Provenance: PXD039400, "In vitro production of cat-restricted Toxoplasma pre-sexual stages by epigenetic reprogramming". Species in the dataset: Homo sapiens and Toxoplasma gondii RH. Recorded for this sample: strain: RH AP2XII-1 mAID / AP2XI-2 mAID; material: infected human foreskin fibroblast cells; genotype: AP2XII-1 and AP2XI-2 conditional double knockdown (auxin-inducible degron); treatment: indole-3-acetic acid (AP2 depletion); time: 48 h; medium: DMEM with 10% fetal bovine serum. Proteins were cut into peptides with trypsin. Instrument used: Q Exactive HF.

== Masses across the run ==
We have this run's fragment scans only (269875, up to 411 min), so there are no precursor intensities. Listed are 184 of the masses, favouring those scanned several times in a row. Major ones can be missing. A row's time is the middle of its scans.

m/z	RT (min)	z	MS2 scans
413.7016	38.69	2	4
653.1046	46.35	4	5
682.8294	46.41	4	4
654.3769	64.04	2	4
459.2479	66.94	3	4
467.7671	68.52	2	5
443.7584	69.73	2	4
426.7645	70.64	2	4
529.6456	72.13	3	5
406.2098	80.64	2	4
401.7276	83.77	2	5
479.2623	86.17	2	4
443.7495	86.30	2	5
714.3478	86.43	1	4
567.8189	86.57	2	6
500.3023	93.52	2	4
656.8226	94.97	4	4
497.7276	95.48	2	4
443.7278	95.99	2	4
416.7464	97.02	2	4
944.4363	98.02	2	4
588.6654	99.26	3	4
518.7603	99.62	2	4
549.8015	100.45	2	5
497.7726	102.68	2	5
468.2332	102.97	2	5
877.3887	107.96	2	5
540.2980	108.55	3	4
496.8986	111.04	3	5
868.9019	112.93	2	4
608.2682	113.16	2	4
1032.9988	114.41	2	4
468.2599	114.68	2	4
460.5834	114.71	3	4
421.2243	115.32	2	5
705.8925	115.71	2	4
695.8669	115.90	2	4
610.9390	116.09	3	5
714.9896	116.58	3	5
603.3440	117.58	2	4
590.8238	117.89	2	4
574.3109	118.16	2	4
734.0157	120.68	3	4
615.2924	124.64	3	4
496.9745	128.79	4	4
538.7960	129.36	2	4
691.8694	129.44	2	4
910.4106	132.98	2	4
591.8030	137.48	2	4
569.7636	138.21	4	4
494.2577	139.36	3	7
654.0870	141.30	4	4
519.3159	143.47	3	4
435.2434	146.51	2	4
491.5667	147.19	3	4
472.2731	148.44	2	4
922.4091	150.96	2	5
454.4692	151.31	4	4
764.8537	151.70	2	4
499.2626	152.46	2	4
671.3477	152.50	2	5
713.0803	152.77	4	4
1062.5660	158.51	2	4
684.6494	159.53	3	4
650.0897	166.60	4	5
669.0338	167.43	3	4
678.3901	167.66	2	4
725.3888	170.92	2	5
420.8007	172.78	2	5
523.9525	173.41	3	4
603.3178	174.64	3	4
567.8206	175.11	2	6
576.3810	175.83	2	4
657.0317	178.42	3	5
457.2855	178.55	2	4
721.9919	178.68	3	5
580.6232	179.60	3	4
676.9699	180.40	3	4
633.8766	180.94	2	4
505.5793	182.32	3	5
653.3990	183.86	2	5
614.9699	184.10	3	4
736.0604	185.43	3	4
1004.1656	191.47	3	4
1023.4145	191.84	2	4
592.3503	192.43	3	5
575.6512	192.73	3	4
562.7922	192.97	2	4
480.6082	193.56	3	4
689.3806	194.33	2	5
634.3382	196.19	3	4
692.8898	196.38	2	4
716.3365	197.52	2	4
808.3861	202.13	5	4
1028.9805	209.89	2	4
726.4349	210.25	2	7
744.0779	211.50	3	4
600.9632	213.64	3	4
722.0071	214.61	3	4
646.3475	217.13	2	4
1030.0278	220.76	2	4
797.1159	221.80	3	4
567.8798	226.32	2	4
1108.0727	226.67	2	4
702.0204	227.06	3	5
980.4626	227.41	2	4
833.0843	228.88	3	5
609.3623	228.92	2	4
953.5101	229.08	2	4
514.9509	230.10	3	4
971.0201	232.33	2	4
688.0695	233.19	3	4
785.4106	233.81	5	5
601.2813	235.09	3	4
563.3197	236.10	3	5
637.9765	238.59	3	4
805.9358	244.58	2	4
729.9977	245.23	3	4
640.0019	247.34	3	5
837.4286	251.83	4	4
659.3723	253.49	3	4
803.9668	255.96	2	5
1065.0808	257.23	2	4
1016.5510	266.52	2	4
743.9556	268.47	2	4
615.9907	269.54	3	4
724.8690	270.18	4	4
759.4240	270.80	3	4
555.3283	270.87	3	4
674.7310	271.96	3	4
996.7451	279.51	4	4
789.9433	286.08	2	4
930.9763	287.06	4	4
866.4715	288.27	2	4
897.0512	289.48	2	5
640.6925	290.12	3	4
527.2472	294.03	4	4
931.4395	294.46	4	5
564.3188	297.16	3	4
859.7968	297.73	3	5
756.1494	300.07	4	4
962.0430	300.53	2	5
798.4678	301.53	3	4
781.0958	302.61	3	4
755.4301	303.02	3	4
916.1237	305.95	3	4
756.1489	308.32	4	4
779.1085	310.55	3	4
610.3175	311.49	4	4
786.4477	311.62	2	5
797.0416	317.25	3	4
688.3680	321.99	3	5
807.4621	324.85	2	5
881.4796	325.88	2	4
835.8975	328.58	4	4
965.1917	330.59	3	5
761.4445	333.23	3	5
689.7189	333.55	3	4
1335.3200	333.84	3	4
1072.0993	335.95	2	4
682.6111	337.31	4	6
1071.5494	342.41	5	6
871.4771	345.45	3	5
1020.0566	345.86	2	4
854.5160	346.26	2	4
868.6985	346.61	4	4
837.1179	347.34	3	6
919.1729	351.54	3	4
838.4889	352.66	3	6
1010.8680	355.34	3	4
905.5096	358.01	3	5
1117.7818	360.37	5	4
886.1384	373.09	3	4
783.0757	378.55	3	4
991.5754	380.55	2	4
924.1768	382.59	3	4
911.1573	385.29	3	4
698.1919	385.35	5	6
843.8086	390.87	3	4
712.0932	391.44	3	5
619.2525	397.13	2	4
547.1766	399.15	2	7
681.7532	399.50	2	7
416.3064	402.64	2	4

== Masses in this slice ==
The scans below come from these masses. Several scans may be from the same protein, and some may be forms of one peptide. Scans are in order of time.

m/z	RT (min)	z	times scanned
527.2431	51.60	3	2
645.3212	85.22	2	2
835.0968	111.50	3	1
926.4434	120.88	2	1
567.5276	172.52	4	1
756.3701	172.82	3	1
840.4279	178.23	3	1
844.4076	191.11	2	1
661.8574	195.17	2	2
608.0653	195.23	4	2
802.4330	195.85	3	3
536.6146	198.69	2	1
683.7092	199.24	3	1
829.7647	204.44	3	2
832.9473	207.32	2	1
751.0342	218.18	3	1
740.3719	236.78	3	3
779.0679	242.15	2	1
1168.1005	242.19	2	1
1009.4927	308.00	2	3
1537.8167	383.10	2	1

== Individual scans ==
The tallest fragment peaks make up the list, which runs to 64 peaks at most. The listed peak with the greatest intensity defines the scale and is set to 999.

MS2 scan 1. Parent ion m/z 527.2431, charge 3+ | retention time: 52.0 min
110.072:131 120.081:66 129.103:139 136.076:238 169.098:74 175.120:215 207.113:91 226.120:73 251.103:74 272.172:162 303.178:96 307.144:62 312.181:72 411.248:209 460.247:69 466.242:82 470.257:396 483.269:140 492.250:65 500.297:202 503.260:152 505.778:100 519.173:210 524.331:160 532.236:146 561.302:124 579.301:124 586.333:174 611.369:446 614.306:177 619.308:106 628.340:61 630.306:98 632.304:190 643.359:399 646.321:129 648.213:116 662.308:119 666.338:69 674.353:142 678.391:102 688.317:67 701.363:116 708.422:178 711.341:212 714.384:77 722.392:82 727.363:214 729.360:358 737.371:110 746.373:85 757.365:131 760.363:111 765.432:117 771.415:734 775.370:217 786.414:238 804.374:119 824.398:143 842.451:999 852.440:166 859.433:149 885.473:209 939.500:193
Top candidate: no confident match

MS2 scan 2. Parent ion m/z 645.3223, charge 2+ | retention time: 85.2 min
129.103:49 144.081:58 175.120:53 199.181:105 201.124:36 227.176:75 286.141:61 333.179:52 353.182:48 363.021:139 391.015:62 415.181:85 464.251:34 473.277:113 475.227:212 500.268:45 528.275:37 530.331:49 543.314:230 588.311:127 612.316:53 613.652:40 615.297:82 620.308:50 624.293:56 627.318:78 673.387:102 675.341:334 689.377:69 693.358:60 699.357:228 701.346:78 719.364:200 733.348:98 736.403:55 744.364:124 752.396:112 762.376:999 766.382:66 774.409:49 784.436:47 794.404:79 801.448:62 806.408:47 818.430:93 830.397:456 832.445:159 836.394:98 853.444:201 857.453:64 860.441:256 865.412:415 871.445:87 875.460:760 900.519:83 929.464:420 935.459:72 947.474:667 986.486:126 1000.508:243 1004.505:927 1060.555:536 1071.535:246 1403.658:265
Top candidate: DGIELSSLGGEGR (prob. 99%)
Source protein: Transmembrane 9 superfamily member (BN1205_032070, B9PSX1, Toxoplasma gondii)
Ion assignments:
129.103 49 none
144.081 58 none
175.120 53 y1
199.181 105 none
201.124 36 int LS
227.176 75 none
286.141 61 b3
333.179 52 none
353.182 48 none
363.021 139 none
391.015 62 none
415.181 85 b4
464.251 34 none
473.277 113 none
475.227 212 y5
500.268 45 none
528.275 37 b5
530.331 49 none
543.314 230 none
588.311 127 y6
612.316 53 none
613.652 40 none
615.297 82 b6
620.308 50 none
624.293 56 none
627.318 78 none
673.387 102 none
675.341 334 y7
689.377 69 none
693.358 60 none
699.357 228 none
701.346 78 none
719.364 200 none
733.348 98 none
736.403 55 none
744.364 124 y8-H2O
752.396 112 none
762.376 999 y8
766.382 66 none
774.409 49 none
784.436 47 none
794.404 79 none
801.448 62 none
806.408 47 none
818.430 93 none
830.397 456 none
832.445 159 none
836.394 98 none
853.444 201 none
857.453 64 y9-H2O
860.441 256 none
865.412 415 none
871.445 87 none
875.460 760 y9
900.519 83 none
929.464 420 b10
935.459 72 none
947.474 667 none
986.486 126 y10-H2O
1000.508 243 none
1004.505 927 y10
1060.555 536 none
1071.535 246 none
1403.658 265 none
Probable second peptide in the scan: LLLSSETPIEGK [z=2] - b2 227.176, y3 333.179, y5 543.314, y8 860.441, y9 947.474, y10 1060.555

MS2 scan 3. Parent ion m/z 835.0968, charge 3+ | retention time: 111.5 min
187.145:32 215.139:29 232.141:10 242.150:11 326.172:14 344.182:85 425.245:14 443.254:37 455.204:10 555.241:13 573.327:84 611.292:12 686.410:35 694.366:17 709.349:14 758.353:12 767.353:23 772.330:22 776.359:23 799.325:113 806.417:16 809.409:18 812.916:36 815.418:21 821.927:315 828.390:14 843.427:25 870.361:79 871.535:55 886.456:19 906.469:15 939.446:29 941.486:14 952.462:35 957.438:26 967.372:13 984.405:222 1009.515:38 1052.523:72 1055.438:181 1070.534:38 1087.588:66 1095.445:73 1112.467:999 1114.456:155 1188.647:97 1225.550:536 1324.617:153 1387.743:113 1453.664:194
Top candidate: SALQSINEW[Oxidation]AAQTTDGKLPEVTK (prob. 40%)
Source protein: Serpin H1 (SERPINH1, P50454, Homo sapiens), if the peptide is right
Ion assignments:
187.145 32 none
215.139 29 none
232.141 10 none
242.150 11 none
326.172 14 int PEV
344.182 85 none
425.245 14 none
443.254 37 none
455.204 10 none
555.241 13 none
573.327 84 y5
611.292 12 none
686.410 35 y6
694.366 17 y13++
709.349 14 none
758.353 12 none
767.353 23 none
772.330 22 none
776.359 23 none
799.325 113 none
806.417 16 none
809.409 18 none
812.916 36 none
815.418 21 none
821.927 315 y15-H2O++
828.390 14 none
843.427 25 b8
870.361 79 none
871.535 55 y8
886.456 19 y16-H2O++
906.469 15 none
939.446 29 none
941.486 14 none
952.462 35 y17++
957.438 26 none
967.372 13 none
984.405 222 none
1009.515 38 none
1052.523 72 y19++
1055.438 181 none
1070.534 38 b20-NH3++
1087.588 66 y10
1095.445 73 none
1112.467 999 none
1114.456 155 none
1188.647 97 y11
1225.550 536 none
1324.617 153 none
1387.743 113 y13
1453.664 194 none

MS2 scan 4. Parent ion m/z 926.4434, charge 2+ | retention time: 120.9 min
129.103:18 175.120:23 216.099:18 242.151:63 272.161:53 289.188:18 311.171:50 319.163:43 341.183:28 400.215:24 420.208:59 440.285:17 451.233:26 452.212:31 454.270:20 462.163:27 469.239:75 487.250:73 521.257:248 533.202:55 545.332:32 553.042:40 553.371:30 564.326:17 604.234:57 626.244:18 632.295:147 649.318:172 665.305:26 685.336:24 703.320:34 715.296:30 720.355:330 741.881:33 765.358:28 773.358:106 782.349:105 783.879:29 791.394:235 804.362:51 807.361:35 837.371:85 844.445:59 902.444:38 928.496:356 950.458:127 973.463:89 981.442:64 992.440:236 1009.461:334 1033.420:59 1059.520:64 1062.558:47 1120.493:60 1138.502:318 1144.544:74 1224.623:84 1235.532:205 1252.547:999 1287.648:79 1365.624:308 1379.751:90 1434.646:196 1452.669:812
Top candidate: SALQSINEW[Dioxidation]AAQTTDGK (prob. 90%)
Source protein: Serpin H1 (SERPINH1, P50454, Homo sapiens)
Ion assignments:
129.103 18 y1-H2O
175.120 23 none
216.099 18 int QS
242.151 63 int LQ
272.161 53 b3
289.188 18 none
311.171 50 none
319.163 43 y3
341.183 28 none
400.215 24 b4
420.208 59 y4
440.285 17 none
451.233 26 none
452.212 31 none
454.270 20 none
462.163 27 int NEW[Dioxidation]
469.239 75 b5-H2O
487.250 73 b5
521.257 248 y5
533.202 55 int NEW[Dioxidation]A
545.332 32 none
553.042 40 none
553.371 30 none
564.326 17 none
604.234 57 none
626.244 18 none
632.295 147 y6-NH3
649.318 172 y6
665.305 26 none
685.336 24 none
703.320 34 y7-NH3
715.296 30 none
720.355 330 y7
741.881 33 none
765.358 28 none
773.358 106 none
782.349 105 y14-NH3++
783.879 29 none
791.394 235 y8
804.362 51 none
807.361 35 none
837.371 85 none
844.445 59 none
902.444 38 none
928.496 356 none
950.458 127 none
973.463 89 none
981.442 64 none
992.440 236 y9-NH3
1009.461 334 y9
1033.420 59 none
1059.520 64 none
1062.558 47 none
1120.493 60 y10-H2O
1138.502 318 y10
1144.544 74 none
1224.623 84 none
1235.532 205 y11-NH3
1252.547 999 y11
1287.648 79 none
1365.624 308 y12
1379.751 90 none
1434.646 196 y13-H2O
1452.669 812 y13

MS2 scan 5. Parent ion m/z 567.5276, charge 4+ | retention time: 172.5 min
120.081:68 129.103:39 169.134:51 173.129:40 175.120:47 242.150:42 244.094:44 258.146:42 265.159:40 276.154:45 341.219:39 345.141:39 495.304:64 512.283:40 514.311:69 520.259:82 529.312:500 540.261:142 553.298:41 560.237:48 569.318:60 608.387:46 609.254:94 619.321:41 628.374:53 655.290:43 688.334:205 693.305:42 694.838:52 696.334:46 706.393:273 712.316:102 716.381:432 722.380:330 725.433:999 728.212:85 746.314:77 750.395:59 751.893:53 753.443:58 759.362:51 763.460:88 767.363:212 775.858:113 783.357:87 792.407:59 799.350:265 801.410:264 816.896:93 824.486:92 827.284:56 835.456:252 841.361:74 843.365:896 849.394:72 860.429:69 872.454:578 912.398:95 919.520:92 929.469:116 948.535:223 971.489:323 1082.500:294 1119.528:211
Top candidate: TDGALLVNAM[Oxidation]FFKPHW[Dioxidation]DEK (prob. 40%)
Source protein: Serpin H1 (SERPINH1, P50454, Homo sapiens), if the peptide is right
Ion assignments:
120.081 68 Imm-F
129.103 39 y1-H2O
169.134 51 none
173.129 40 none
175.120 47 none
242.150 42 none
244.094 44 none
258.146 42 y2-H2O
265.159 40 none
276.154 45 y2
341.219 39 none
345.141 39 b4
495.304 64 none
512.283 40 none
514.311 69 none
520.259 82 none
529.312 500 none
540.261 142 none
553.298 41 b6-H2O
560.237 48 none
569.318 60 none
608.387 46 none
609.254 94 y4
619.321 41 none
628.374 53 none
655.290 43 none
688.334 205 none
693.305 42 none
694.838 52 none
696.334 46 none
706.393 273 none
712.316 102 none
716.381 432 none
722.380 330 none
725.433 999 none
728.212 85 none
746.314 77 y5
750.395 59 none
751.893 53 none
753.443 58 none
759.362 51 none
763.460 88 none
767.363 212 y12-CH4SO++
775.858 113 none
783.357 87 none
792.407 59 none
799.350 265 y12++
801.410 264 none
816.896 93 none
824.486 92 none
827.284 56 none
835.456 252 none
841.361 74 none
843.365 896 y6
849.394 72 none
860.429 69 none
872.454 578 none
912.398 95 none
919.520 92 none
929.469 116 none
948.535 223 none
971.489 323 none
1082.500 294 none
1119.528 211 none

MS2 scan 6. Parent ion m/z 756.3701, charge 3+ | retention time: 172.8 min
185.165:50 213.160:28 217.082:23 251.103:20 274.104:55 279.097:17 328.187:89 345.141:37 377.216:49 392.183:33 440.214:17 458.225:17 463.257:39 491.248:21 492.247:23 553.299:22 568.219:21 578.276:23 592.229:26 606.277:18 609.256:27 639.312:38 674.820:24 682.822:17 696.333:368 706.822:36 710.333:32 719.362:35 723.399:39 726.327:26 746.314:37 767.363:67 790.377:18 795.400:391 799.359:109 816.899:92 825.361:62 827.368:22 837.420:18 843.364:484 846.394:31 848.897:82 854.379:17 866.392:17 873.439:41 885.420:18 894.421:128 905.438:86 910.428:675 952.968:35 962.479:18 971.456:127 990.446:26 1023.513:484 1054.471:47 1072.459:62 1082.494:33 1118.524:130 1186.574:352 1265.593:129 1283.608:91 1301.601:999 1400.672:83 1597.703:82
Top candidate: TDGALLVNAM[Oxidation]FFKPHW[Dioxidation]DEK (prob. 85%)
Source protein: Serpin H1 (SERPINH1, P50454, Homo sapiens)
Ion assignments:
185.165 50 none
213.160 28 none
217.082 23 b2
251.103 20 none
274.104 55 b3
279.097 17 none
328.187 89 none
345.141 37 b4
377.216 49 none
392.183 33 none
440.214 17 b5-H2O
458.225 17 b5
463.257 39 none
491.248 21 none
492.247 23 none
553.299 22 b6-H2O
568.219 21 int PHW[Dioxidation]D
578.276 23 none
592.229 26 y4-NH3
606.277 18 none
609.256 27 y4
639.312 38 none
674.820 24 y10-CH4SO++
682.822 17 none
696.333 368 none
706.822 36 y10++
710.333 32 none
719.362 35 none
723.399 39 none
726.327 26 none
746.314 37 y5
767.363 67 y12-CH4SO++
790.377 18 none
795.400 391 none
799.359 109 y12++
816.899 92 y13-CH4SO++
825.361 62 y6-H2O
827.368 22 none
837.420 18 none
843.364 484 y6
846.394 31 none
848.897 82 y13++
854.379 17 none
866.392 17 none
873.439 41 y14-CH4SO++
885.420 18 none
894.421 128 none
905.438 86 y14++
910.428 675 none
952.968 35 y15-H2O++
962.479 18 none
971.456 127 y7
990.446 26 none
1023.513 484 none
1054.471 47 none
1072.459 62 none
1082.494 33 none
1118.524 130 y8
1186.574 352 none
1265.593 129 y9
1283.608 91 none
1301.601 999 none
1400.672 83 none
1597.703 82 y12

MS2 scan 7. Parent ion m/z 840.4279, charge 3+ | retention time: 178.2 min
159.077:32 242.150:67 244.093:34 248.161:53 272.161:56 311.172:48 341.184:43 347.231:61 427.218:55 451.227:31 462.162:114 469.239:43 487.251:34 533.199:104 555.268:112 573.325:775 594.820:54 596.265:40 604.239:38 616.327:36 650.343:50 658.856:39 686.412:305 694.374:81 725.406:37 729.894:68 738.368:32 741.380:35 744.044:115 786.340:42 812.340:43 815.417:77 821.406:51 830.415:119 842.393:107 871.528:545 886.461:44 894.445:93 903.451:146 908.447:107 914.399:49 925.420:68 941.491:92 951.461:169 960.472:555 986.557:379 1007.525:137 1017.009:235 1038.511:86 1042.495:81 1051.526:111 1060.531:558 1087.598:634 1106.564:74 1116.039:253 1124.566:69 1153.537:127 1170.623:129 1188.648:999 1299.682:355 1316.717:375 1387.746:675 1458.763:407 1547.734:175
Compared with scan 4, the neutral mass is about 667.39 Da heavier. Recurring here: scan 4's b3 and b5. Shifted by that mass: that scan's y3 to 986.557 (y9 here), y4 to 1087.598 (y10 here), y5 to 1188.648 (y11 here), y6 to 1316.717 (y12 here), y7 to 1387.746 (y13 here).
Top candidate: SALQSINEW[Dioxidation]AAQTTDGKLPEVTK (prob. 90%)
Source protein: Serpin H1 (SERPINH1, P50454, Homo sapiens)
Ion assignments:
159.077 32 b2
242.150 67 int LQ
244.093 34 int NE
248.161 53 y2
272.161 56 b3
311.172 48 none
341.184 43 none
347.231 61 y3
427.218 55 int PEVT
451.227 31 none
462.162 114 int NEW[Dioxidation]
469.239 43 b5-H2O
487.251 34 b5
533.199 104 int NEW[Dioxidation]A
555.268 112 none
573.325 775 y5
594.820 54 y11++
596.265 40 none
604.239 38 none
616.327 36 none
650.343 50 y12-NH3++
658.856 39 y12++
686.412 305 y6
694.374 81 y13++
725.406 37 none
729.894 68 y14++
738.368 32 none
741.380 35 none
744.044 115 none
786.340 42 none
812.340 43 none
815.417 77 none
821.406 51 none
830.415 119 y15-NH3++
842.393 107 none
871.528 545 y8
886.461 44 none
894.445 93 y16-H2O++
903.451 146 y16++
908.447 107 none
914.399 49 none
925.420 68 none
941.491 92 none
951.461 169 y17-H2O++
960.472 555 y17++
986.557 379 y9
1007.525 137 none
1017.009 235 y18++
1038.511 86 none
1042.495 81 none
1051.526 111 y19-H2O++
1060.531 558 y19++
1087.598 634 y10
1106.564 74 none
1116.039 253 y20-NH3++
1124.566 69 y20++
1153.537 127 none
1170.623 129 y11-H2O
1188.648 999 y11
1299.682 355 y12-NH3
1316.717 375 y12
1387.746 675 y13
1458.763 407 y14
1547.734 175 none

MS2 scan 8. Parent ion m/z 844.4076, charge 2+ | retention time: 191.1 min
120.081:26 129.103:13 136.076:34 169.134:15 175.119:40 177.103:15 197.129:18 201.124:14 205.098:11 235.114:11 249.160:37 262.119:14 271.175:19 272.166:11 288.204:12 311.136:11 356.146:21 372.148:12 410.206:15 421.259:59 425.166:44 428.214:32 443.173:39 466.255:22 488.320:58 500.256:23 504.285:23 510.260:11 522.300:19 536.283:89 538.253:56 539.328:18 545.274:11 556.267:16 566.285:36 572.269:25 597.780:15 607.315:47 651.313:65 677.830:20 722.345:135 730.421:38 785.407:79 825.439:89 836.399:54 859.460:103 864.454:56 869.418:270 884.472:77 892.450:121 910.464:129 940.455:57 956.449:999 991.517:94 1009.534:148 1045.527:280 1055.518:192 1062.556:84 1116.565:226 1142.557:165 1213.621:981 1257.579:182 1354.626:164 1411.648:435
Top candidate: LYGPS[Formyl]SVSFADDFVR (prob. 85%)
Source protein: Serpin H1 (SERPINH1, P50454, Homo sapiens)
Ion assignments:
120.081 26 Imm-F
129.103 13 none
136.076 34 Imm-Y
169.134 15 none
175.119 40 y1
177.103 15 none
197.129 18 none
201.124 14 none
205.098 11 none
235.114 11 none
249.160 37 a2
262.119 14 none
271.175 19 none
272.166 11 none
288.204 12 none
311.136 11 none
356.146 21 none
372.148 12 none
410.206 15 none
421.259 59 y3
425.166 44 none
428.214 32 none
443.173 39 none
466.255 22 none
488.320 58 none
500.256 23 none
504.285 23 none
510.260 11 none
522.300 19 none
536.283 89 y4
538.253 56 none
539.328 18 none
545.274 11 none
556.267 16 none
566.285 36 none
572.269 25 none
597.780 15 none
607.315 47 none
651.313 65 y5
677.830 20 y12++
722.345 135 y6
730.421 38 none
785.407 79 none
825.439 89 none
836.399 54 none
859.460 103 none
864.454 56 none
869.418 270 y7
884.472 77 none
892.450 121 none
910.464 129 none
940.455 57 none
956.449 999 y8
991.517 94 none
1009.534 148 none
1045.527 280 none
1055.518 192 y9
1062.556 84 none
1116.565 226 none
1142.557 165 y10
1213.621 981 none
1257.579 182 y11
1354.626 164 y12
1411.648 435 y13

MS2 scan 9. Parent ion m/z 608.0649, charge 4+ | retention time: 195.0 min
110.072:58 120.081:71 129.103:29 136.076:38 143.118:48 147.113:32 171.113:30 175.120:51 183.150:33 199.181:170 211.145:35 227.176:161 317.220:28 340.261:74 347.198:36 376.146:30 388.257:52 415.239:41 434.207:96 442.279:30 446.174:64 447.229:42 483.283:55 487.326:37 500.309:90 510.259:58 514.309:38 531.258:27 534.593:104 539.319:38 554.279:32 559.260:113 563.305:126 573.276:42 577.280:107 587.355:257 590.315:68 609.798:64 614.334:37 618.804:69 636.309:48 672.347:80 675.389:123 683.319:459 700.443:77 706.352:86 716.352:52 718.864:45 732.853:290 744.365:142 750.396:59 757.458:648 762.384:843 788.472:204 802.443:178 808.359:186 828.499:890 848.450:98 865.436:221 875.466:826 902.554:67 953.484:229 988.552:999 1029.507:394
Top candidate: AVLSAEQLRDEEVHAGLGELLR with an aluminium ion in place of three protons (+23.958 Da); the site is not settled (prob. 40%)
Source protein: Serpin H1 (SERPINH1, P50454, Homo sapiens), if the peptide is right
Ion assignments:
110.072 58 Imm-H
120.081 71 none
129.103 29 none
136.076 38 none
143.118 48 a2
147.113 32 none
171.113 30 b2
175.120 51 y1
183.150 33 none
199.181 170 none
211.145 35 none
227.176 161 none
317.220 28 none
340.261 74 none
347.198 36 none
376.146 30 none
388.257 52 none
415.239 41 none
434.207 96 none
442.279 30 none
446.174 64 none
447.229 42 none
483.283 55 y9++
487.326 37 none
500.309 90 none
510.259 58 none
514.309 38 none
531.258 27 none
534.593 104 b14+++
539.319 38 none
554.279 32 b10++
559.260 113 none
563.305 126 none
573.276 42 none
577.280 107 b16+++
587.355 257 y5
590.315 68 none
609.798 64 b11-H2O++
614.334 37 none
618.804 69 b11++
636.309 48 none
672.347 80 none
675.389 123 none
683.319 459 b12++
700.443 77 y6
706.352 86 none
716.352 52 none
718.864 45 none
732.853 290 b13++
744.365 142 none
750.396 59 none
757.458 648 y7
762.384 843 none
788.472 204 none
802.443 178 none
808.359 186 none
828.499 890 y8
848.450 98 none
865.436 221 none
875.466 826 none
902.554 67 none
953.484 229 none
988.552 999 none
1029.507 394 none

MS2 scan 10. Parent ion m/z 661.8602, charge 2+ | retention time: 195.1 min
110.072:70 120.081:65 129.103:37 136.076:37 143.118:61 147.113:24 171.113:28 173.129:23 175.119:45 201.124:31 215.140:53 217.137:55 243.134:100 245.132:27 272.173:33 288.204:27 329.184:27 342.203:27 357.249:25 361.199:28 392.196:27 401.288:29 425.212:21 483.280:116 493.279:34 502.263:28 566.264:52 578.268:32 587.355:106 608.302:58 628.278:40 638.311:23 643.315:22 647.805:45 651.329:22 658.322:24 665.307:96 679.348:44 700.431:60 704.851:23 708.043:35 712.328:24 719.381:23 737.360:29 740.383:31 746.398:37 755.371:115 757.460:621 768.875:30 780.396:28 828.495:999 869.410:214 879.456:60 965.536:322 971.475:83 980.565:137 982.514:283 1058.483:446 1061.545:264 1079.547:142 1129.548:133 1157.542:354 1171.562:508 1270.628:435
Top candidate: EEVHAGLGELLR (prob. 99%)
Source protein: Serpin H1 (SERPINH1, P50454, Homo sapiens)
Ion assignments:
110.072 70 Imm-H
120.081 65 none
129.103 37 none
136.076 37 none
143.118 61 none
147.113 24 none
171.113 28 none
173.129 23 none
175.119 45 y1
201.124 31 none
215.140 53 none
217.137 55 none
243.134 100 none
245.132 27 none
272.173 33 none
288.204 27 y2
329.184 27 none
342.203 27 y6-NH3++
357.249 25 none
361.199 28 none
392.196 27 none
401.288 29 y3
425.212 21 none
483.280 116 y9++
493.279 34 none
502.263 28 none
566.264 52 b5
578.268 32 none
587.355 106 y5
608.302 58 none
628.278 40 none
638.311 23 none
643.315 22 none
647.805 45 none
651.329 22 none
658.322 24 none
665.307 96 none
679.348 44 none
700.431 60 y6
704.851 23 none
708.043 35 none
712.328 24 none
719.381 23 none
737.360 29 none
740.383 31 none
746.398 37 none
755.371 115 none
757.460 621 y7
768.875 30 none
780.396 28 none
828.495 999 y8
869.410 214 none
879.456 60 none
965.536 322 none
971.475 83 none
980.565 137 none
982.514 283 none
1058.483 446 none
1061.545 264 none
1079.547 142 none
1129.548 133 none
1157.542 354 none
1171.562 508 none
1270.628 435 none

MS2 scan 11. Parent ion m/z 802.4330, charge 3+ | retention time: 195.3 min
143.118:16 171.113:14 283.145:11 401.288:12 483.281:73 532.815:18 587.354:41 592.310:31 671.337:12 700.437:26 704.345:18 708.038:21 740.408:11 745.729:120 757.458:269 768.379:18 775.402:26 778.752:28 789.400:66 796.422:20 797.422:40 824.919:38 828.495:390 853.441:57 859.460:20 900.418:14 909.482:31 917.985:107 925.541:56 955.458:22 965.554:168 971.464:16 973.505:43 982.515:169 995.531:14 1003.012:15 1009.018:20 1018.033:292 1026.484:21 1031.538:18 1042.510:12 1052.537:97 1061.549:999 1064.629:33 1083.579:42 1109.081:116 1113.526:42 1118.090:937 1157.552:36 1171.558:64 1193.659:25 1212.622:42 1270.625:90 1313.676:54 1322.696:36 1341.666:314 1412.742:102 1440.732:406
Relative to scan 10, this peptide measures about 1082.57 Da heavier. The peaks in common include scan 10's y3, y5, y6, y7, y8 and y9++.
Top candidate: AVLSAEQLRDEEVHAGLGELLR (prob. 99%)
Source protein: Serpin H1 (SERPINH1, P50454, Homo sapiens)
Ion assignments:
143.118 16 a2
171.113 14 b2
283.145 11 none
401.288 12 y3
483.281 73 y9++
532.815 18 y10++
587.354 41 y5
592.310 31 none
671.337 12 b12++
700.437 26 y6
704.345 18 none
708.038 21 y19+++
740.408 11 none
745.729 120 y20+++
757.458 269 y7
768.379 18 none
775.402 26 none
778.752 28 y21+++
789.400 66 b14++
796.422 20 prec-H2O+++
797.422 40 y14++
824.919 38 b15++
828.495 390 y8
853.441 57 none
859.460 20 none
900.418 14 none
909.482 31 y16-NH3++
917.985 107 y16++
925.541 56 none
955.458 22 none
965.554 168 y9
971.464 16 none
973.505 43 y17-H2O++
982.515 169 y17++
995.531 14 none
1003.012 15 b19++
1009.018 20 none
1018.033 292 y18++
1026.484 21 none
1031.538 18 none
1042.510 12 none
1052.537 97 y19-H2O++
1061.549 999 y19++
1064.629 33 y10
1083.579 42 b10
1109.081 116 y20-H2O++
1113.526 42 none
1118.090 937 y20++
1157.552 36 none
1171.558 64 none
1193.659 25 y11
1212.622 42 b11
1270.625 90 none
1313.676 54 a12
1322.696 36 none
1341.666 314 b12
1412.742 102 a13
1440.732 406 b13

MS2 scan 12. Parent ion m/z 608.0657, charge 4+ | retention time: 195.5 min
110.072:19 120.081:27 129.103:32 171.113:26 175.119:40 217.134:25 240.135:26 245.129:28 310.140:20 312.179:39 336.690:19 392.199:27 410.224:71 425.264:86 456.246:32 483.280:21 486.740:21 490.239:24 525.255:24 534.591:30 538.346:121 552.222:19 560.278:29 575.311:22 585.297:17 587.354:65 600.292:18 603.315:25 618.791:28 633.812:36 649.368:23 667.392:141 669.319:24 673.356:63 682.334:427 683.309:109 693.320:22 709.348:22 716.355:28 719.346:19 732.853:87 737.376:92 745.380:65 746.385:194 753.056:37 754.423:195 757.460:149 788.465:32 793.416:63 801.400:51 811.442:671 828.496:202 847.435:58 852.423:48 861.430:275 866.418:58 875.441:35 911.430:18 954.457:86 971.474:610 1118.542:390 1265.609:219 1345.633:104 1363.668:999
Top candidate: AVLSAEQLRDEEVHAGLGELLR + an aluminium ion in place of three protons (+23.958 Da) (site open) (prob. 40%)
Source protein: Serpin H1 (SERPINH1, P50454, Homo sapiens), if the peptide is right
Ion assignments:
110.072 19 Imm-H
120.081 27 none
129.103 32 none
171.113 26 b2
175.119 40 y1
217.134 25 none
240.135 26 none
245.129 28 none
310.140 20 none
312.179 39 none
336.690 19 none
392.199 27 none
410.224 71 none
425.264 86 none
456.246 32 none
483.280 21 y9++
486.740 21 none
490.239 24 none
525.255 24 none
534.591 30 b14+++
538.346 121 none
552.222 19 none
560.278 29 none
575.311 22 none
585.297 17 none
587.354 65 y5
600.292 18 none
603.315 25 none
618.791 28 b11++
633.812 36 none
649.368 23 none
667.392 141 none
669.319 24 none
673.356 63 none
682.334 427 none
683.309 109 b12++
693.320 22 none
709.348 22 none
716.355 28 none
719.346 19 none
732.853 87 b13++
737.376 92 none
745.380 65 none
746.385 194 none
753.056 37 none
754.423 195 none
757.460 149 y7
788.465 32 none
793.416 63 none
801.400 51 none
811.442 671 none
828.496 202 y8
847.435 58 none
852.423 48 none
861.430 275 none
866.418 58 none
875.441 35 none
911.430 18 none
954.457 86 none
971.474 610 none
1118.542 390 none
1265.609 219 none
1345.633 104 none
1363.668 999 none

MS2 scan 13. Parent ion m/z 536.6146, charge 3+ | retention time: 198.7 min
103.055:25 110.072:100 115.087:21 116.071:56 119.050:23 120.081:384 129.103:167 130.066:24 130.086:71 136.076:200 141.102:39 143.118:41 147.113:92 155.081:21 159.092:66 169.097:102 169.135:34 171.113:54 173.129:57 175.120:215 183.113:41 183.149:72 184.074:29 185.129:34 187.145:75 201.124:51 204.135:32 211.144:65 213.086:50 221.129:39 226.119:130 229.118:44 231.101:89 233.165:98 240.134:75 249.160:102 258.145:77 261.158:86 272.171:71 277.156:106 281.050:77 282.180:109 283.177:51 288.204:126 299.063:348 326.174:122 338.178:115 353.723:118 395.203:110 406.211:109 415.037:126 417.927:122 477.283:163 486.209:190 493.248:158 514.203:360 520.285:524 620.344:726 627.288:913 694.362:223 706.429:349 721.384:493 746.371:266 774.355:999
Top candidate: DHGGFLFITPTFQK (prob. 99%)
Source protein: Zinc finger FYVE domain-containing protein 16 (ZFYVE16, Q7Z3T8, Homo sapiens)
Ion assignments:
103.055 25 none
110.072 100 Imm-H
115.087 21 none
116.071 56 none
119.050 23 none
120.081 384 Imm-F
129.103 167 y1-H2O
130.066 24 none
130.086 71 y1-NH3
136.076 200 none
141.102 39 none
143.118 41 none
147.113 92 y1
155.081 21 none
159.092 66 none
169.097 102 none
169.135 34 none
171.113 54 none
173.129 57 none
175.120 215 none
183.113 41 none
183.149 72 none
184.074 29 b4++
185.129 34 none
187.145 75 none
201.124 51 none
204.135 32 none
211.144 65 none
213.086 50 none
221.129 39 none
226.119 130 none
229.118 44 none
231.101 89 none
233.165 98 int FL-CO
240.134 75 none
249.160 102 none
258.145 77 y2-NH3
261.158 86 int FL
272.171 71 none
277.156 106 none
281.050 77 none
282.180 109 none
283.177 51 none
288.204 126 none
299.063 348 none
326.174 122 none
338.178 115 none
353.723 118 none
395.203 110 none
406.211 109 none
415.037 126 none
417.927 122 none
477.283 163 none
486.209 190 a5
493.248 158 none
514.203 360 b5
520.285 524 none
620.344 726 y5
627.288 913 b6
694.362 223 none
706.429 349 none
721.384 493 y6
746.371 266 none
774.355 999 b7

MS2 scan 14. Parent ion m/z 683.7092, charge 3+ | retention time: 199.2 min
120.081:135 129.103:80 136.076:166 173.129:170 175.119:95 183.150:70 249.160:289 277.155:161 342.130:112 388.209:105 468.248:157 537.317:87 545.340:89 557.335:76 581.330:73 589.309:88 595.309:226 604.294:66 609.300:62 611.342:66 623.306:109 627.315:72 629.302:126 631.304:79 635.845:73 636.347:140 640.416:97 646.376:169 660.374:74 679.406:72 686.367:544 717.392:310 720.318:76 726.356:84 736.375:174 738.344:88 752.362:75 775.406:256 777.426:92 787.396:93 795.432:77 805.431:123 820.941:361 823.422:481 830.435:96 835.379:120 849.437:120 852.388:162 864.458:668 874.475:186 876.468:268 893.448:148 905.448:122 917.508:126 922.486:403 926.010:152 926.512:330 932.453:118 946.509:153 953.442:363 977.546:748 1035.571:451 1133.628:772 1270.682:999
Top candidate: no confident match
A peptide near this m/z would explain some peaks: YILPDEPAIIVHPNWAAK [z=3] - b2 277.155, y5 589.309, y6 686.367, y7 823.422, y8 922.486, y9 1035.571

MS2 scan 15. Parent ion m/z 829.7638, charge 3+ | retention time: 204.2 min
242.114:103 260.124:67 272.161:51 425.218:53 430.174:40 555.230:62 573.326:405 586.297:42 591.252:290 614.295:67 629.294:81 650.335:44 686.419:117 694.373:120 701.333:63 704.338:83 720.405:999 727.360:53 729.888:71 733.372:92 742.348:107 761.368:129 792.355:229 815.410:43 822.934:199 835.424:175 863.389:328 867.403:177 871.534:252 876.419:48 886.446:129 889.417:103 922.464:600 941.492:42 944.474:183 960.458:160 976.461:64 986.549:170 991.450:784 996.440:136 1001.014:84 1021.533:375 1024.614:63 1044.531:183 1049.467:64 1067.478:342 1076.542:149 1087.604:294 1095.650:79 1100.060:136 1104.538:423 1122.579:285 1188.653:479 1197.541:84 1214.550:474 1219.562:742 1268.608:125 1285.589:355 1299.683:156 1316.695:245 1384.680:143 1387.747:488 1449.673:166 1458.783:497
Compared with scan 7, this peptide measures about 31.99 Da lighter. The peaks in common include scan 7's y9, y10, y11, y12, y13, y13++, y14 and y14++. Moved by the same mass, divided by the ion's charge: scan 7's y17++ to 944.474, y18++ to 1001.014, y19++ to 1044.531.
Top candidate: SALQSINEWAAQTTDGKLPEVTK (prob. 99%)
Source protein: Serpin H1 (SERPINH1, P50454, Homo sapiens)
Ion assignments:
242.114 103 none
260.124 67 none
272.161 51 b3
425.218 53 none
430.174 40 int NEW
555.230 62 none
573.326 405 y5
586.297 42 none
591.252 290 none
614.295 67 none
629.294 81 none
650.335 44 y12-NH3++
686.419 117 y6
694.373 120 y13++
701.333 63 none
704.338 83 none
720.405 999 none
727.360 53 none
729.888 71 y14++
733.372 92 none
742.348 107 none
761.368 129 none
792.355 229 none
815.410 43 none
822.934 199 y15++
835.424 175 none
863.389 328 none
867.403 177 none
871.534 252 y8
876.419 48 none
886.446 129 none
889.417 103 none
922.464 600 none
941.492 42 none
944.474 183 y17++
960.458 160 none
976.461 64 none
986.549 170 y9
991.450 784 none
996.440 136 none
1001.014 84 y18++
1021.533 375 none
1024.614 63 none
1044.531 183 y19++
1049.467 64 none
1067.478 342 none
1076.542 149 none
1087.604 294 y10
1095.650 79 none
1100.060 136 y20-NH3++
1104.538 423 none
1122.579 285 none
1188.653 479 y11
1197.541 84 none
1214.550 474 none
1219.562 742 none
1268.608 125 none
1285.589 355 none
1299.683 156 y12-NH3
1316.695 245 y12
1384.680 143 none
1387.747 488 y13
1449.673 166 none
1458.783 497 y14
Probable second peptide in the scan: TSALAFAEYLHQSGY [z=2] - b3 260.124, y5 591.252, y6 704.338, y7 867.403, y8 996.440, y9 1067.478, y10 1214.550, y11 1285.589

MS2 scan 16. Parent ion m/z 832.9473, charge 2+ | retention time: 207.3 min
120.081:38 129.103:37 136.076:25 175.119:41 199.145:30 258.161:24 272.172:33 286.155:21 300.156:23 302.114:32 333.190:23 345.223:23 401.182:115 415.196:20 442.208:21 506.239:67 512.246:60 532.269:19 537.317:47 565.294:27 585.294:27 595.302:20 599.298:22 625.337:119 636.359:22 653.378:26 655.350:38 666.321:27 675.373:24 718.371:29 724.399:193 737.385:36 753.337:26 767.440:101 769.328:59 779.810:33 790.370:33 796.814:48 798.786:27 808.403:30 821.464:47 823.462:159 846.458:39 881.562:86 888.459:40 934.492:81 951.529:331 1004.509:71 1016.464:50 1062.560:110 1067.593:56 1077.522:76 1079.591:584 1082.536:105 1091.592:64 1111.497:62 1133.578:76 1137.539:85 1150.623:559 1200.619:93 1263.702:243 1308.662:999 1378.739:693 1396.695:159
Top candidate: VWDLAQQVVLSSYR with an M+1 precursor (prob. 90%)
Ion assignments:
120.081 38 none
129.103 37 none
136.076 25 Imm-Y
175.119 41 y1
199.145 30 int VV
258.161 24 a2
272.172 33 none
286.155 21 b2
300.156 23 int DLA
302.114 32 int WD
333.190 23 none
345.223 23 none
401.182 115 b3
415.196 20 int WDL
442.208 21 none
506.239 67 none
512.246 60 y4
532.269 19 none
537.317 47 none
565.294 27 none
585.294 27 b5
595.302 20 none
599.298 22 none
625.337 119 y5
636.359 22 none
653.378 26 none
655.350 38 none
666.321 27 none
675.373 24 none
718.371 29 none
724.399 193 y6
737.385 36 none
753.337 26 none
767.440 101 none
769.328 59 none
779.810 33 none
790.370 33 none
796.814 48 none
798.786 27 none
808.403 30 none
821.464 47 none
823.462 159 y7
846.458 39 none
881.562 86 none
888.459 40 none
934.492 81 y8-NH3
951.529 331 y8
1004.509 71 none
1016.464 50 none
1062.560 110 y9-NH3
1067.593 56 none
1077.522 76 none
1079.591 584 y9
1082.536 105 none
1091.592 64 none
1111.497 62 none
1133.578 76 y10-NH3
1137.539 85 none
1150.623 559 y10
1200.619 93 none
1263.702 243 y11
1308.662 999 none
1378.739 693 y12
1396.695 159 none

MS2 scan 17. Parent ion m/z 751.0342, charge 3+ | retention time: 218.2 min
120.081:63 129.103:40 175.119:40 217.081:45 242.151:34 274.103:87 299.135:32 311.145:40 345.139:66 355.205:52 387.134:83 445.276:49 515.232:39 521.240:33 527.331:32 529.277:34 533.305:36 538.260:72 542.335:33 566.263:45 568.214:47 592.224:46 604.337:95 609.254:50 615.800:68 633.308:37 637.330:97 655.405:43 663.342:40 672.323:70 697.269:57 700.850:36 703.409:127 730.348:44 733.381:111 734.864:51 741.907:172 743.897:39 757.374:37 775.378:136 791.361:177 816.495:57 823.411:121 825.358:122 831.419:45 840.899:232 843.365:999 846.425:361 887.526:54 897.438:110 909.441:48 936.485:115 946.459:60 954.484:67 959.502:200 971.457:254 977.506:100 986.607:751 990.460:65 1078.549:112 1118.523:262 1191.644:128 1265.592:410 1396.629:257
Relative to scan 6, this peptide measures about 16.01 Da lighter. Shared peaks include that scan's b2, b3, b4, y4, y6, y7, y8 and y9. Shifted by that mass, divided by the ion's charge: that scan's y12++ to 791.361, y13++ to 840.899, y14++ to 897.438.
Top candidate: TDGALLVNAMFFKPHW[Dioxidation]DEK (prob. 85%)
Source protein: Serpin H1 (SERPINH1, P50454, Homo sapiens)
Ion assignments:
120.081 63 Imm-F
129.103 40 y1-H2O
175.119 40 none
217.081 45 b2
242.151 34 int GAL
274.103 87 b3
299.135 32 none
311.145 40 none
345.139 66 b4
355.205 52 none
387.134 83 none
445.276 49 none
515.232 39 none
521.240 33 none
527.331 32 none
529.277 34 none
533.305 36 none
538.260 72 none
542.335 33 none
566.263 45 none
568.214 47 int PHW[Dioxidation]D
592.224 46 y4-NH3
604.337 95 none
609.254 50 y4
615.800 68 none
633.308 37 y9++
637.330 97 none
655.405 43 none
663.342 40 none
672.323 70 none
697.269 57 none
700.850 36 none
703.409 127 none
730.348 44 none
733.381 111 none
734.864 51 none
741.907 172 none
743.897 39 none
757.374 37 none
775.378 136 none
791.361 177 y12++
816.495 57 none
823.411 121 none
825.358 122 y6-H2O
831.419 45 none
840.899 232 y13++
843.365 999 y6
846.425 361 none
887.526 54 none
897.438 110 y14++
909.441 48 none
936.485 115 none
946.459 60 none
954.484 67 none
959.502 200 none
971.457 254 y7
977.506 100 none
986.607 751 none
990.460 65 none
1078.549 112 none
1118.523 262 y8
1191.644 128 none
1265.592 410 y9
1396.629 257 y10

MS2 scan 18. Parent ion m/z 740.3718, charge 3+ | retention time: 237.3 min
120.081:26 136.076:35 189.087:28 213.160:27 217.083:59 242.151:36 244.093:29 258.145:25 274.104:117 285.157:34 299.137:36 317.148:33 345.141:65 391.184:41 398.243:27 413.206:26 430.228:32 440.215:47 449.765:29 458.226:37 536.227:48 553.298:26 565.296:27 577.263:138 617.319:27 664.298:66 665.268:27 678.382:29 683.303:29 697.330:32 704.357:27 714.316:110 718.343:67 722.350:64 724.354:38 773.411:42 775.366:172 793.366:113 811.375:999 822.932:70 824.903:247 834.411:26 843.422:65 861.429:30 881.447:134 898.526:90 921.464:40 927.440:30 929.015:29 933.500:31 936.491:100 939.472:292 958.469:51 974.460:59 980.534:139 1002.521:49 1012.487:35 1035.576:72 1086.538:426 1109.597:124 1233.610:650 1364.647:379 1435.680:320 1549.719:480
Compared with scan 17, this peptide measures about 31.99 Da lighter. The peaks in common include that scan's b2, b3 and b4. Moved by the same mass: scan 17's y4 to 577.263, y6 to 811.375, y7 to 939.472, y8 to 1086.538, y9 to 1233.610.
Top candidate: TDGALLVNAMFFKPHWDEK (prob. 99%)
Source protein: Serpin H1 (SERPINH1, P50454, Homo sapiens)
Ion assignments:
120.081 26 Imm-F
136.076 35 none
189.087 28 a2
213.160 27 int LV
217.083 59 b2
242.151 36 int GAL
244.093 29 int DGA
258.145 25 y2-H2O
274.104 117 b3
285.157 34 int VNA
299.137 36 none
317.148 33 a4
345.141 65 b4
391.184 41 y3
398.243 27 int LVNA
413.206 26 none
430.228 32 a5
440.215 47 b5-H2O
449.765 29 none
458.226 37 b5
536.227 48 int PHWD
553.298 26 b6-H2O
565.296 27 none
577.263 138 y4
617.319 27 none
664.298 66 none
665.268 27 int PHWDE
678.382 29 none
683.303 29 none
697.330 32 none
704.357 27 none
714.316 110 y5
718.343 67 y11++
722.350 64 none
724.354 38 none
773.411 42 none
775.366 172 y12++
793.366 113 y6-H2O
811.375 999 y6
822.932 70 none
824.903 247 y13++
834.411 26 none
843.422 65 none
861.429 30 none
881.447 134 y14++
898.526 90 none
921.464 40 y7-H2O
927.440 30 none
929.015 29 none
933.500 31 none
936.491 100 none
939.472 292 y7
958.469 51 none
974.460 59 none
980.534 139 none
1002.521 49 none
1012.487 35 none
1035.576 72 none
1086.538 426 y8
1109.597 124 none
1233.610 650 y9
1364.647 379 y10
1435.680 320 y11
1549.719 480 y12

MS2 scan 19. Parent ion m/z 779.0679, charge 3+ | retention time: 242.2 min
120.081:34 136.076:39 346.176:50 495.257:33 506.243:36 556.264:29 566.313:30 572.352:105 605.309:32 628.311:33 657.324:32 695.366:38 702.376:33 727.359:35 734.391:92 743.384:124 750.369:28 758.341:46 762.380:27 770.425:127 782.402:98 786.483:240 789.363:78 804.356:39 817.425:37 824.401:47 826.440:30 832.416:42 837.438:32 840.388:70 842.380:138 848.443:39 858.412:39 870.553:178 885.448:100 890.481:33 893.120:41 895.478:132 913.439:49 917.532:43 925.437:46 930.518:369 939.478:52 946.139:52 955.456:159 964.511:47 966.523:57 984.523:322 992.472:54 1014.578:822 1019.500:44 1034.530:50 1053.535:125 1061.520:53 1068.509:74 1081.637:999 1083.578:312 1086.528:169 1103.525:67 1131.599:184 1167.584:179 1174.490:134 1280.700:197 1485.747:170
Top candidate: LGVC[Carbamidomethyl]TPETVEYAPMTLGQVLR with an M+1 precursor (prob. 90%)
Source protein: Transmembrane 9 superfamily member (BN1205_032070, B9PSX1, Toxoplasma gondii)
Ion assignments:
120.081 34 none
136.076 39 Imm-Y
346.176 50 none
495.257 33 none
506.243 36 none
556.264 29 int PETVE
566.313 30 none
572.352 105 y5
605.309 32 none
628.311 33 b6
657.324 32 none
695.366 38 none
702.376 33 none
727.359 35 none
734.391 92 none
743.384 124 none
750.369 28 none
758.341 46 none
762.380 27 none
770.425 127 none
782.402 98 none
786.483 240 y7
789.363 78 none
804.356 39 none
817.425 37 none
824.401 47 none
826.440 30 none
832.416 42 none
837.438 32 none
840.388 70 b8-H2O
842.380 138 none
848.443 39 none
858.412 39 b8
870.553 178 none
885.448 100 none
890.481 33 none
893.120 41 none
895.478 132 none
913.439 49 none
917.532 43 y8
925.437 46 none
930.518 369 none
939.478 52 b9-H2O
946.139 52 none
955.456 159 none
964.511 47 none
966.523 57 none
984.523 322 none
992.472 54 none
1014.578 822 y9
1019.500 44 none
1034.530 50 none
1053.535 125 none
1061.520 53 none
1068.509 74 b10-H2O
1081.637 999 none
1083.578 312 none
1086.528 169 b10
1103.525 67 none
1131.599 184 none
1167.584 179 none
1174.490 134 none
1280.700 197 none
1485.747 170 none

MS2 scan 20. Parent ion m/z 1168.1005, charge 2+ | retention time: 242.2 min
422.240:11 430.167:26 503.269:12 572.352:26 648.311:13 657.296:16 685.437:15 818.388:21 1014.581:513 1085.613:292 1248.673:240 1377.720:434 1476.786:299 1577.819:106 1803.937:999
Top candidate: LGVC[Carbamidomethyl]TPETVEYAPMTLGQVLR with an M+1 precursor (prob. 90%)
Source protein: Transmembrane 9 superfamily member (BN1205_032070, B9PSX1, Toxoplasma gondii)
Ion assignments:
422.240 11 none
430.167 26 none
503.269 12 none
572.352 26 y5
648.311 13 none
657.296 16 none
685.437 15 y6
818.388 21 none
1014.581 513 y9
1085.613 292 y10
1248.673 240 y11
1377.720 434 y12
1476.786 299 y13
1577.819 106 y14
1803.937 999 y16

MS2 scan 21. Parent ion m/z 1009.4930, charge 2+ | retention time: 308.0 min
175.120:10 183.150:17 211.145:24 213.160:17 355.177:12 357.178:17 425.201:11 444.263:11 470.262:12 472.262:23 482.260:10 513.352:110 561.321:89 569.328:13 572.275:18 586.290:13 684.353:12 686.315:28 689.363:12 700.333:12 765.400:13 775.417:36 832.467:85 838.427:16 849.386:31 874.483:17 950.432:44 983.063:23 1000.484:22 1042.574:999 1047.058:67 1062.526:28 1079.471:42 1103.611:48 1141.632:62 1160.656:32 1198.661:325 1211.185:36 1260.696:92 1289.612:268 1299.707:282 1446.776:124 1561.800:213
Top candidate: AWPLFNPLETYNFYDK (prob. 90%)
Source protein: Transmembrane 9 superfamily member (BN1205_032070, B9PSX1, Toxoplasma gondii)
Ion assignments:
175.120 10 none
183.150 17 none
211.145 24 none
213.160 17 none
355.177 12 b3
357.178 17 none
425.201 11 y3
444.263 11 none
470.262 12 none
472.262 23 none
482.260 10 none
513.352 110 none
561.321 89 none
569.328 13 none
572.275 18 y4
586.290 13 none
684.353 12 none
686.315 28 y5
689.363 12 none
700.333 12 none
765.400 13 none
775.417 36 none
832.467 85 none
838.427 16 none
849.386 31 y6
874.483 17 none
950.432 44 y7
983.063 23 none
1000.484 22 prec-H2O++
1042.574 999 none
1047.058 67 none
1062.526 28 none
1079.471 42 y8
1103.611 48 none
1141.632 62 none
1160.656 32 none
1198.661 325 none
1211.185 36 none
1260.696 92 none
1289.612 268 y10
1299.707 282 none
1446.776 124 none
1561.800 213 none
Probable second peptide in the scan: VLLQDFTGVPAVVDLAAMR [z=2] - y1 175.120, b2 213.160, y5 561.321, b5 569.328, y7 775.417, y8 874.483, y10 1042.574, b11 1141.632, y12 1198.661, y13 1299.707, y14 1446.776

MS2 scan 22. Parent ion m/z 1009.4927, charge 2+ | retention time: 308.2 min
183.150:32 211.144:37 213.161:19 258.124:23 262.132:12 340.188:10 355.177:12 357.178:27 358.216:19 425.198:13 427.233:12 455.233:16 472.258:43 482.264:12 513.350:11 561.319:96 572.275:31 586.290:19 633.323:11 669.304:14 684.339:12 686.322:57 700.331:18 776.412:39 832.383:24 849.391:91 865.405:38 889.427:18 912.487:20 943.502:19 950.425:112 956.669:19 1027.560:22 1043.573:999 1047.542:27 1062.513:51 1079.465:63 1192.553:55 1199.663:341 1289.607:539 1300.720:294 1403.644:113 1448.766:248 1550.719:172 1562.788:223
Same precursor as scan 21 and at about the same time. Shared peaks include scan 21's b3, y3, y4, y5, y6, y7, y8 and y10.
Top candidate: AWPLFNPLETYNFYDK (prob. 99%)
Source protein: Transmembrane 9 superfamily member (BN1205_032070, B9PSX1, Toxoplasma gondii)
Ion assignments:
183.150 32 none
211.144 37 none
213.161 19 none
258.124 23 b2
262.132 12 none
340.188 10 int PLE
355.177 12 b3
357.178 27 none
358.216 19 none
425.198 13 y3
427.233 12 none
455.233 16 none
472.258 43 int PLFN
482.264 12 none
513.350 11 none
561.319 96 none
572.275 31 y4
586.290 19 none
633.323 11 none
669.304 14 none
684.339 12 none
686.322 57 y5
700.331 18 none
776.412 39 none
832.383 24 none
849.391 91 y6
865.405 38 none
889.427 18 none
912.487 20 none
943.502 19 none
950.425 112 y7
956.669 19 none
1027.560 22 none
1043.573 999 none
1047.542 27 none
1062.513 51 none
1079.465 63 y8
1192.553 55 y9
1199.663 341 none
1289.607 539 y10
1300.720 294 none
1403.644 113 y11
1448.766 248 none
1550.719 172 y12
1562.788 223 none

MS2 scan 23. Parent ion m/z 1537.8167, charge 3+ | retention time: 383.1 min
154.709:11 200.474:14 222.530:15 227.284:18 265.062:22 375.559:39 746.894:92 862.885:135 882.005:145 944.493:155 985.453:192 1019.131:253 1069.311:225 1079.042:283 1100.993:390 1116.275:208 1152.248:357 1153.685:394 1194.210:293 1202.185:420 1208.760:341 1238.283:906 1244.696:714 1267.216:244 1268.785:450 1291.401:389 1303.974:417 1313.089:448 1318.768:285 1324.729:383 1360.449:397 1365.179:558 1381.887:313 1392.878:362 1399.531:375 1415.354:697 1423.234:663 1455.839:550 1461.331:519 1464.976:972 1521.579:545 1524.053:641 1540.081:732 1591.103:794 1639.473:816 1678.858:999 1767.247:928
Top candidate: KPLFGEIGHTIMNLLVDLRNYQYTLHNIDQLLIHMEMGK with an M+3 precursor (prob. 30%)
Source protein: Zinc finger FYVE domain-containing protein 16 (ZFYVE16, Q7Z3T8, Homo sapiens), if the peptide is right
Ion assignments:
154.709 11 none
200.474 14 none
222.530 15 none
227.284 18 none
265.062 22 none
375.559 39 none
746.894 92 none
862.885 135 none
882.005 145 none
944.493 155 none
985.453 192 none
1019.131 253 none
1069.311 225 none
1079.042 283 none
1100.993 390 none
1116.275 208 none
1152.248 357 none
1153.685 394 none
1194.210 293 none
1202.185 420 none
1208.760 341 none
1238.283 906 none
1244.696 714 none
1267.216 244 none
1268.785 450 none
1291.401 389 none
1303.974 417 none
1313.089 448 none
1318.768 285 none
1324.729 383 b12
1360.449 397 none
1365.179 558 none
1381.887 313 none
1392.878 362 none
1399.531 375 none
1415.354 697 none
1423.234 663 y23++
1455.839 550 none
1461.331 519 none
1464.976 972 none
1521.579 545 none
1524.053 641 none
1540.081 732 none
1591.103 794 none
1639.473 816 none
1678.858 999 y14
1767.247 928 none

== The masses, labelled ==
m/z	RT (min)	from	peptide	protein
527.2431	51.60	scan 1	unknown	-
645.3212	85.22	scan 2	DGIELSSLGGEGR	Transmembrane 9 superfamily member (B9PSX1)
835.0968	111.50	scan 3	SALQSINEW[Oxidation]AAQTTDGKLPEVTK (only a guess)	SERPINH1, if the peptide is right
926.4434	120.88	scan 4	SALQSINEW[Dioxidation]AAQTTDGK	SERPINH1
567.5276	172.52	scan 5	TDGALLVNAM[Oxidation]FFKPHW[Dioxidation]DEK (only a guess)	SERPINH1, if the peptide is right
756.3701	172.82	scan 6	TDGALLVNAM[Oxidation]FFKPHW[Dioxidation]DEK	SERPINH1
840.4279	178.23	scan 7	SALQSINEW[Dioxidation]AAQTTDGKLPEVTK	SERPINH1
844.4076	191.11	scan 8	LYGPS[Formyl]SVSFADDFVR	SERPINH1
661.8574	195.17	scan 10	EEVHAGLGELLR	SERPINH1
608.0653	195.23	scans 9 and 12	AVLSAEQLRDEEVHAGLGELLR with an aluminium ion in place of three protons (+23.958 Da) (unlocalised) (only a guess)	SERPINH1, if the peptide is right
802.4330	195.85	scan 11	AVLSAEQLRDEEVHAGLGELLR	SERPINH1
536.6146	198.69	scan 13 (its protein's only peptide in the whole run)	DHGGFLFITPTFQK	ZFYVE16 (rests on one peptide)
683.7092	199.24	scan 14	unknown	-
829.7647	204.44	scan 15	SALQSINEWAAQTTDGKLPEVTK	SERPINH1
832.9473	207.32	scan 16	VWDLAQQVVLSSYR with an M+1 precursor	-
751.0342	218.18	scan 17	TDGALLVNAMFFKPHW[Dioxidation]DEK	SERPINH1
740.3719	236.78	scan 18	TDGALLVNAMFFKPHWDEK	SERPINH1
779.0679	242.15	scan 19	LGVC[Carbamidomethyl]TPETVEYAPMTLGQVLR with an M+1 precursor	Transmembrane 9 superfamily member (B9PSX1)
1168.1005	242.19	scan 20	LGVC[Carbamidomethyl]TPETVEYAPMTLGQVLR with an M+1 precursor	Transmembrane 9 superfamily member (B9PSX1)
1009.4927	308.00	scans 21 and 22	AWPLFNPLETYNFYDK	Transmembrane 9 superfamily member (B9PSX1)
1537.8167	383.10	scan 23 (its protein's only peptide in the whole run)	KPLFGEIGHTIMNLLVDLRNYQYTLHNIDQLLIHMEMGK with an M+3 precursor (only a guess)	ZFYVE16, if the peptide is right (rests on one peptide)

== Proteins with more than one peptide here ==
- Scans 2, 19, 20, 21 and 22: 3 peptides of Transmembrane 9 superfamily member (BN1205_032070, B9PSX1, Toxoplasma gondii). These scans cover residues 3-15 and 83-119 of its 674 residues.
- Scans 4, 6, 7, 8, 10, 11, 15, 17 and 18: 6 peptides of Serpin H1 (SERPINH1, P50454, Homo sapiens). These scans cover residues 95-116, 134-148, 168-190 and 195-213 of its 418 residues. Scans 3, 5, 9 and 12 may belong here too.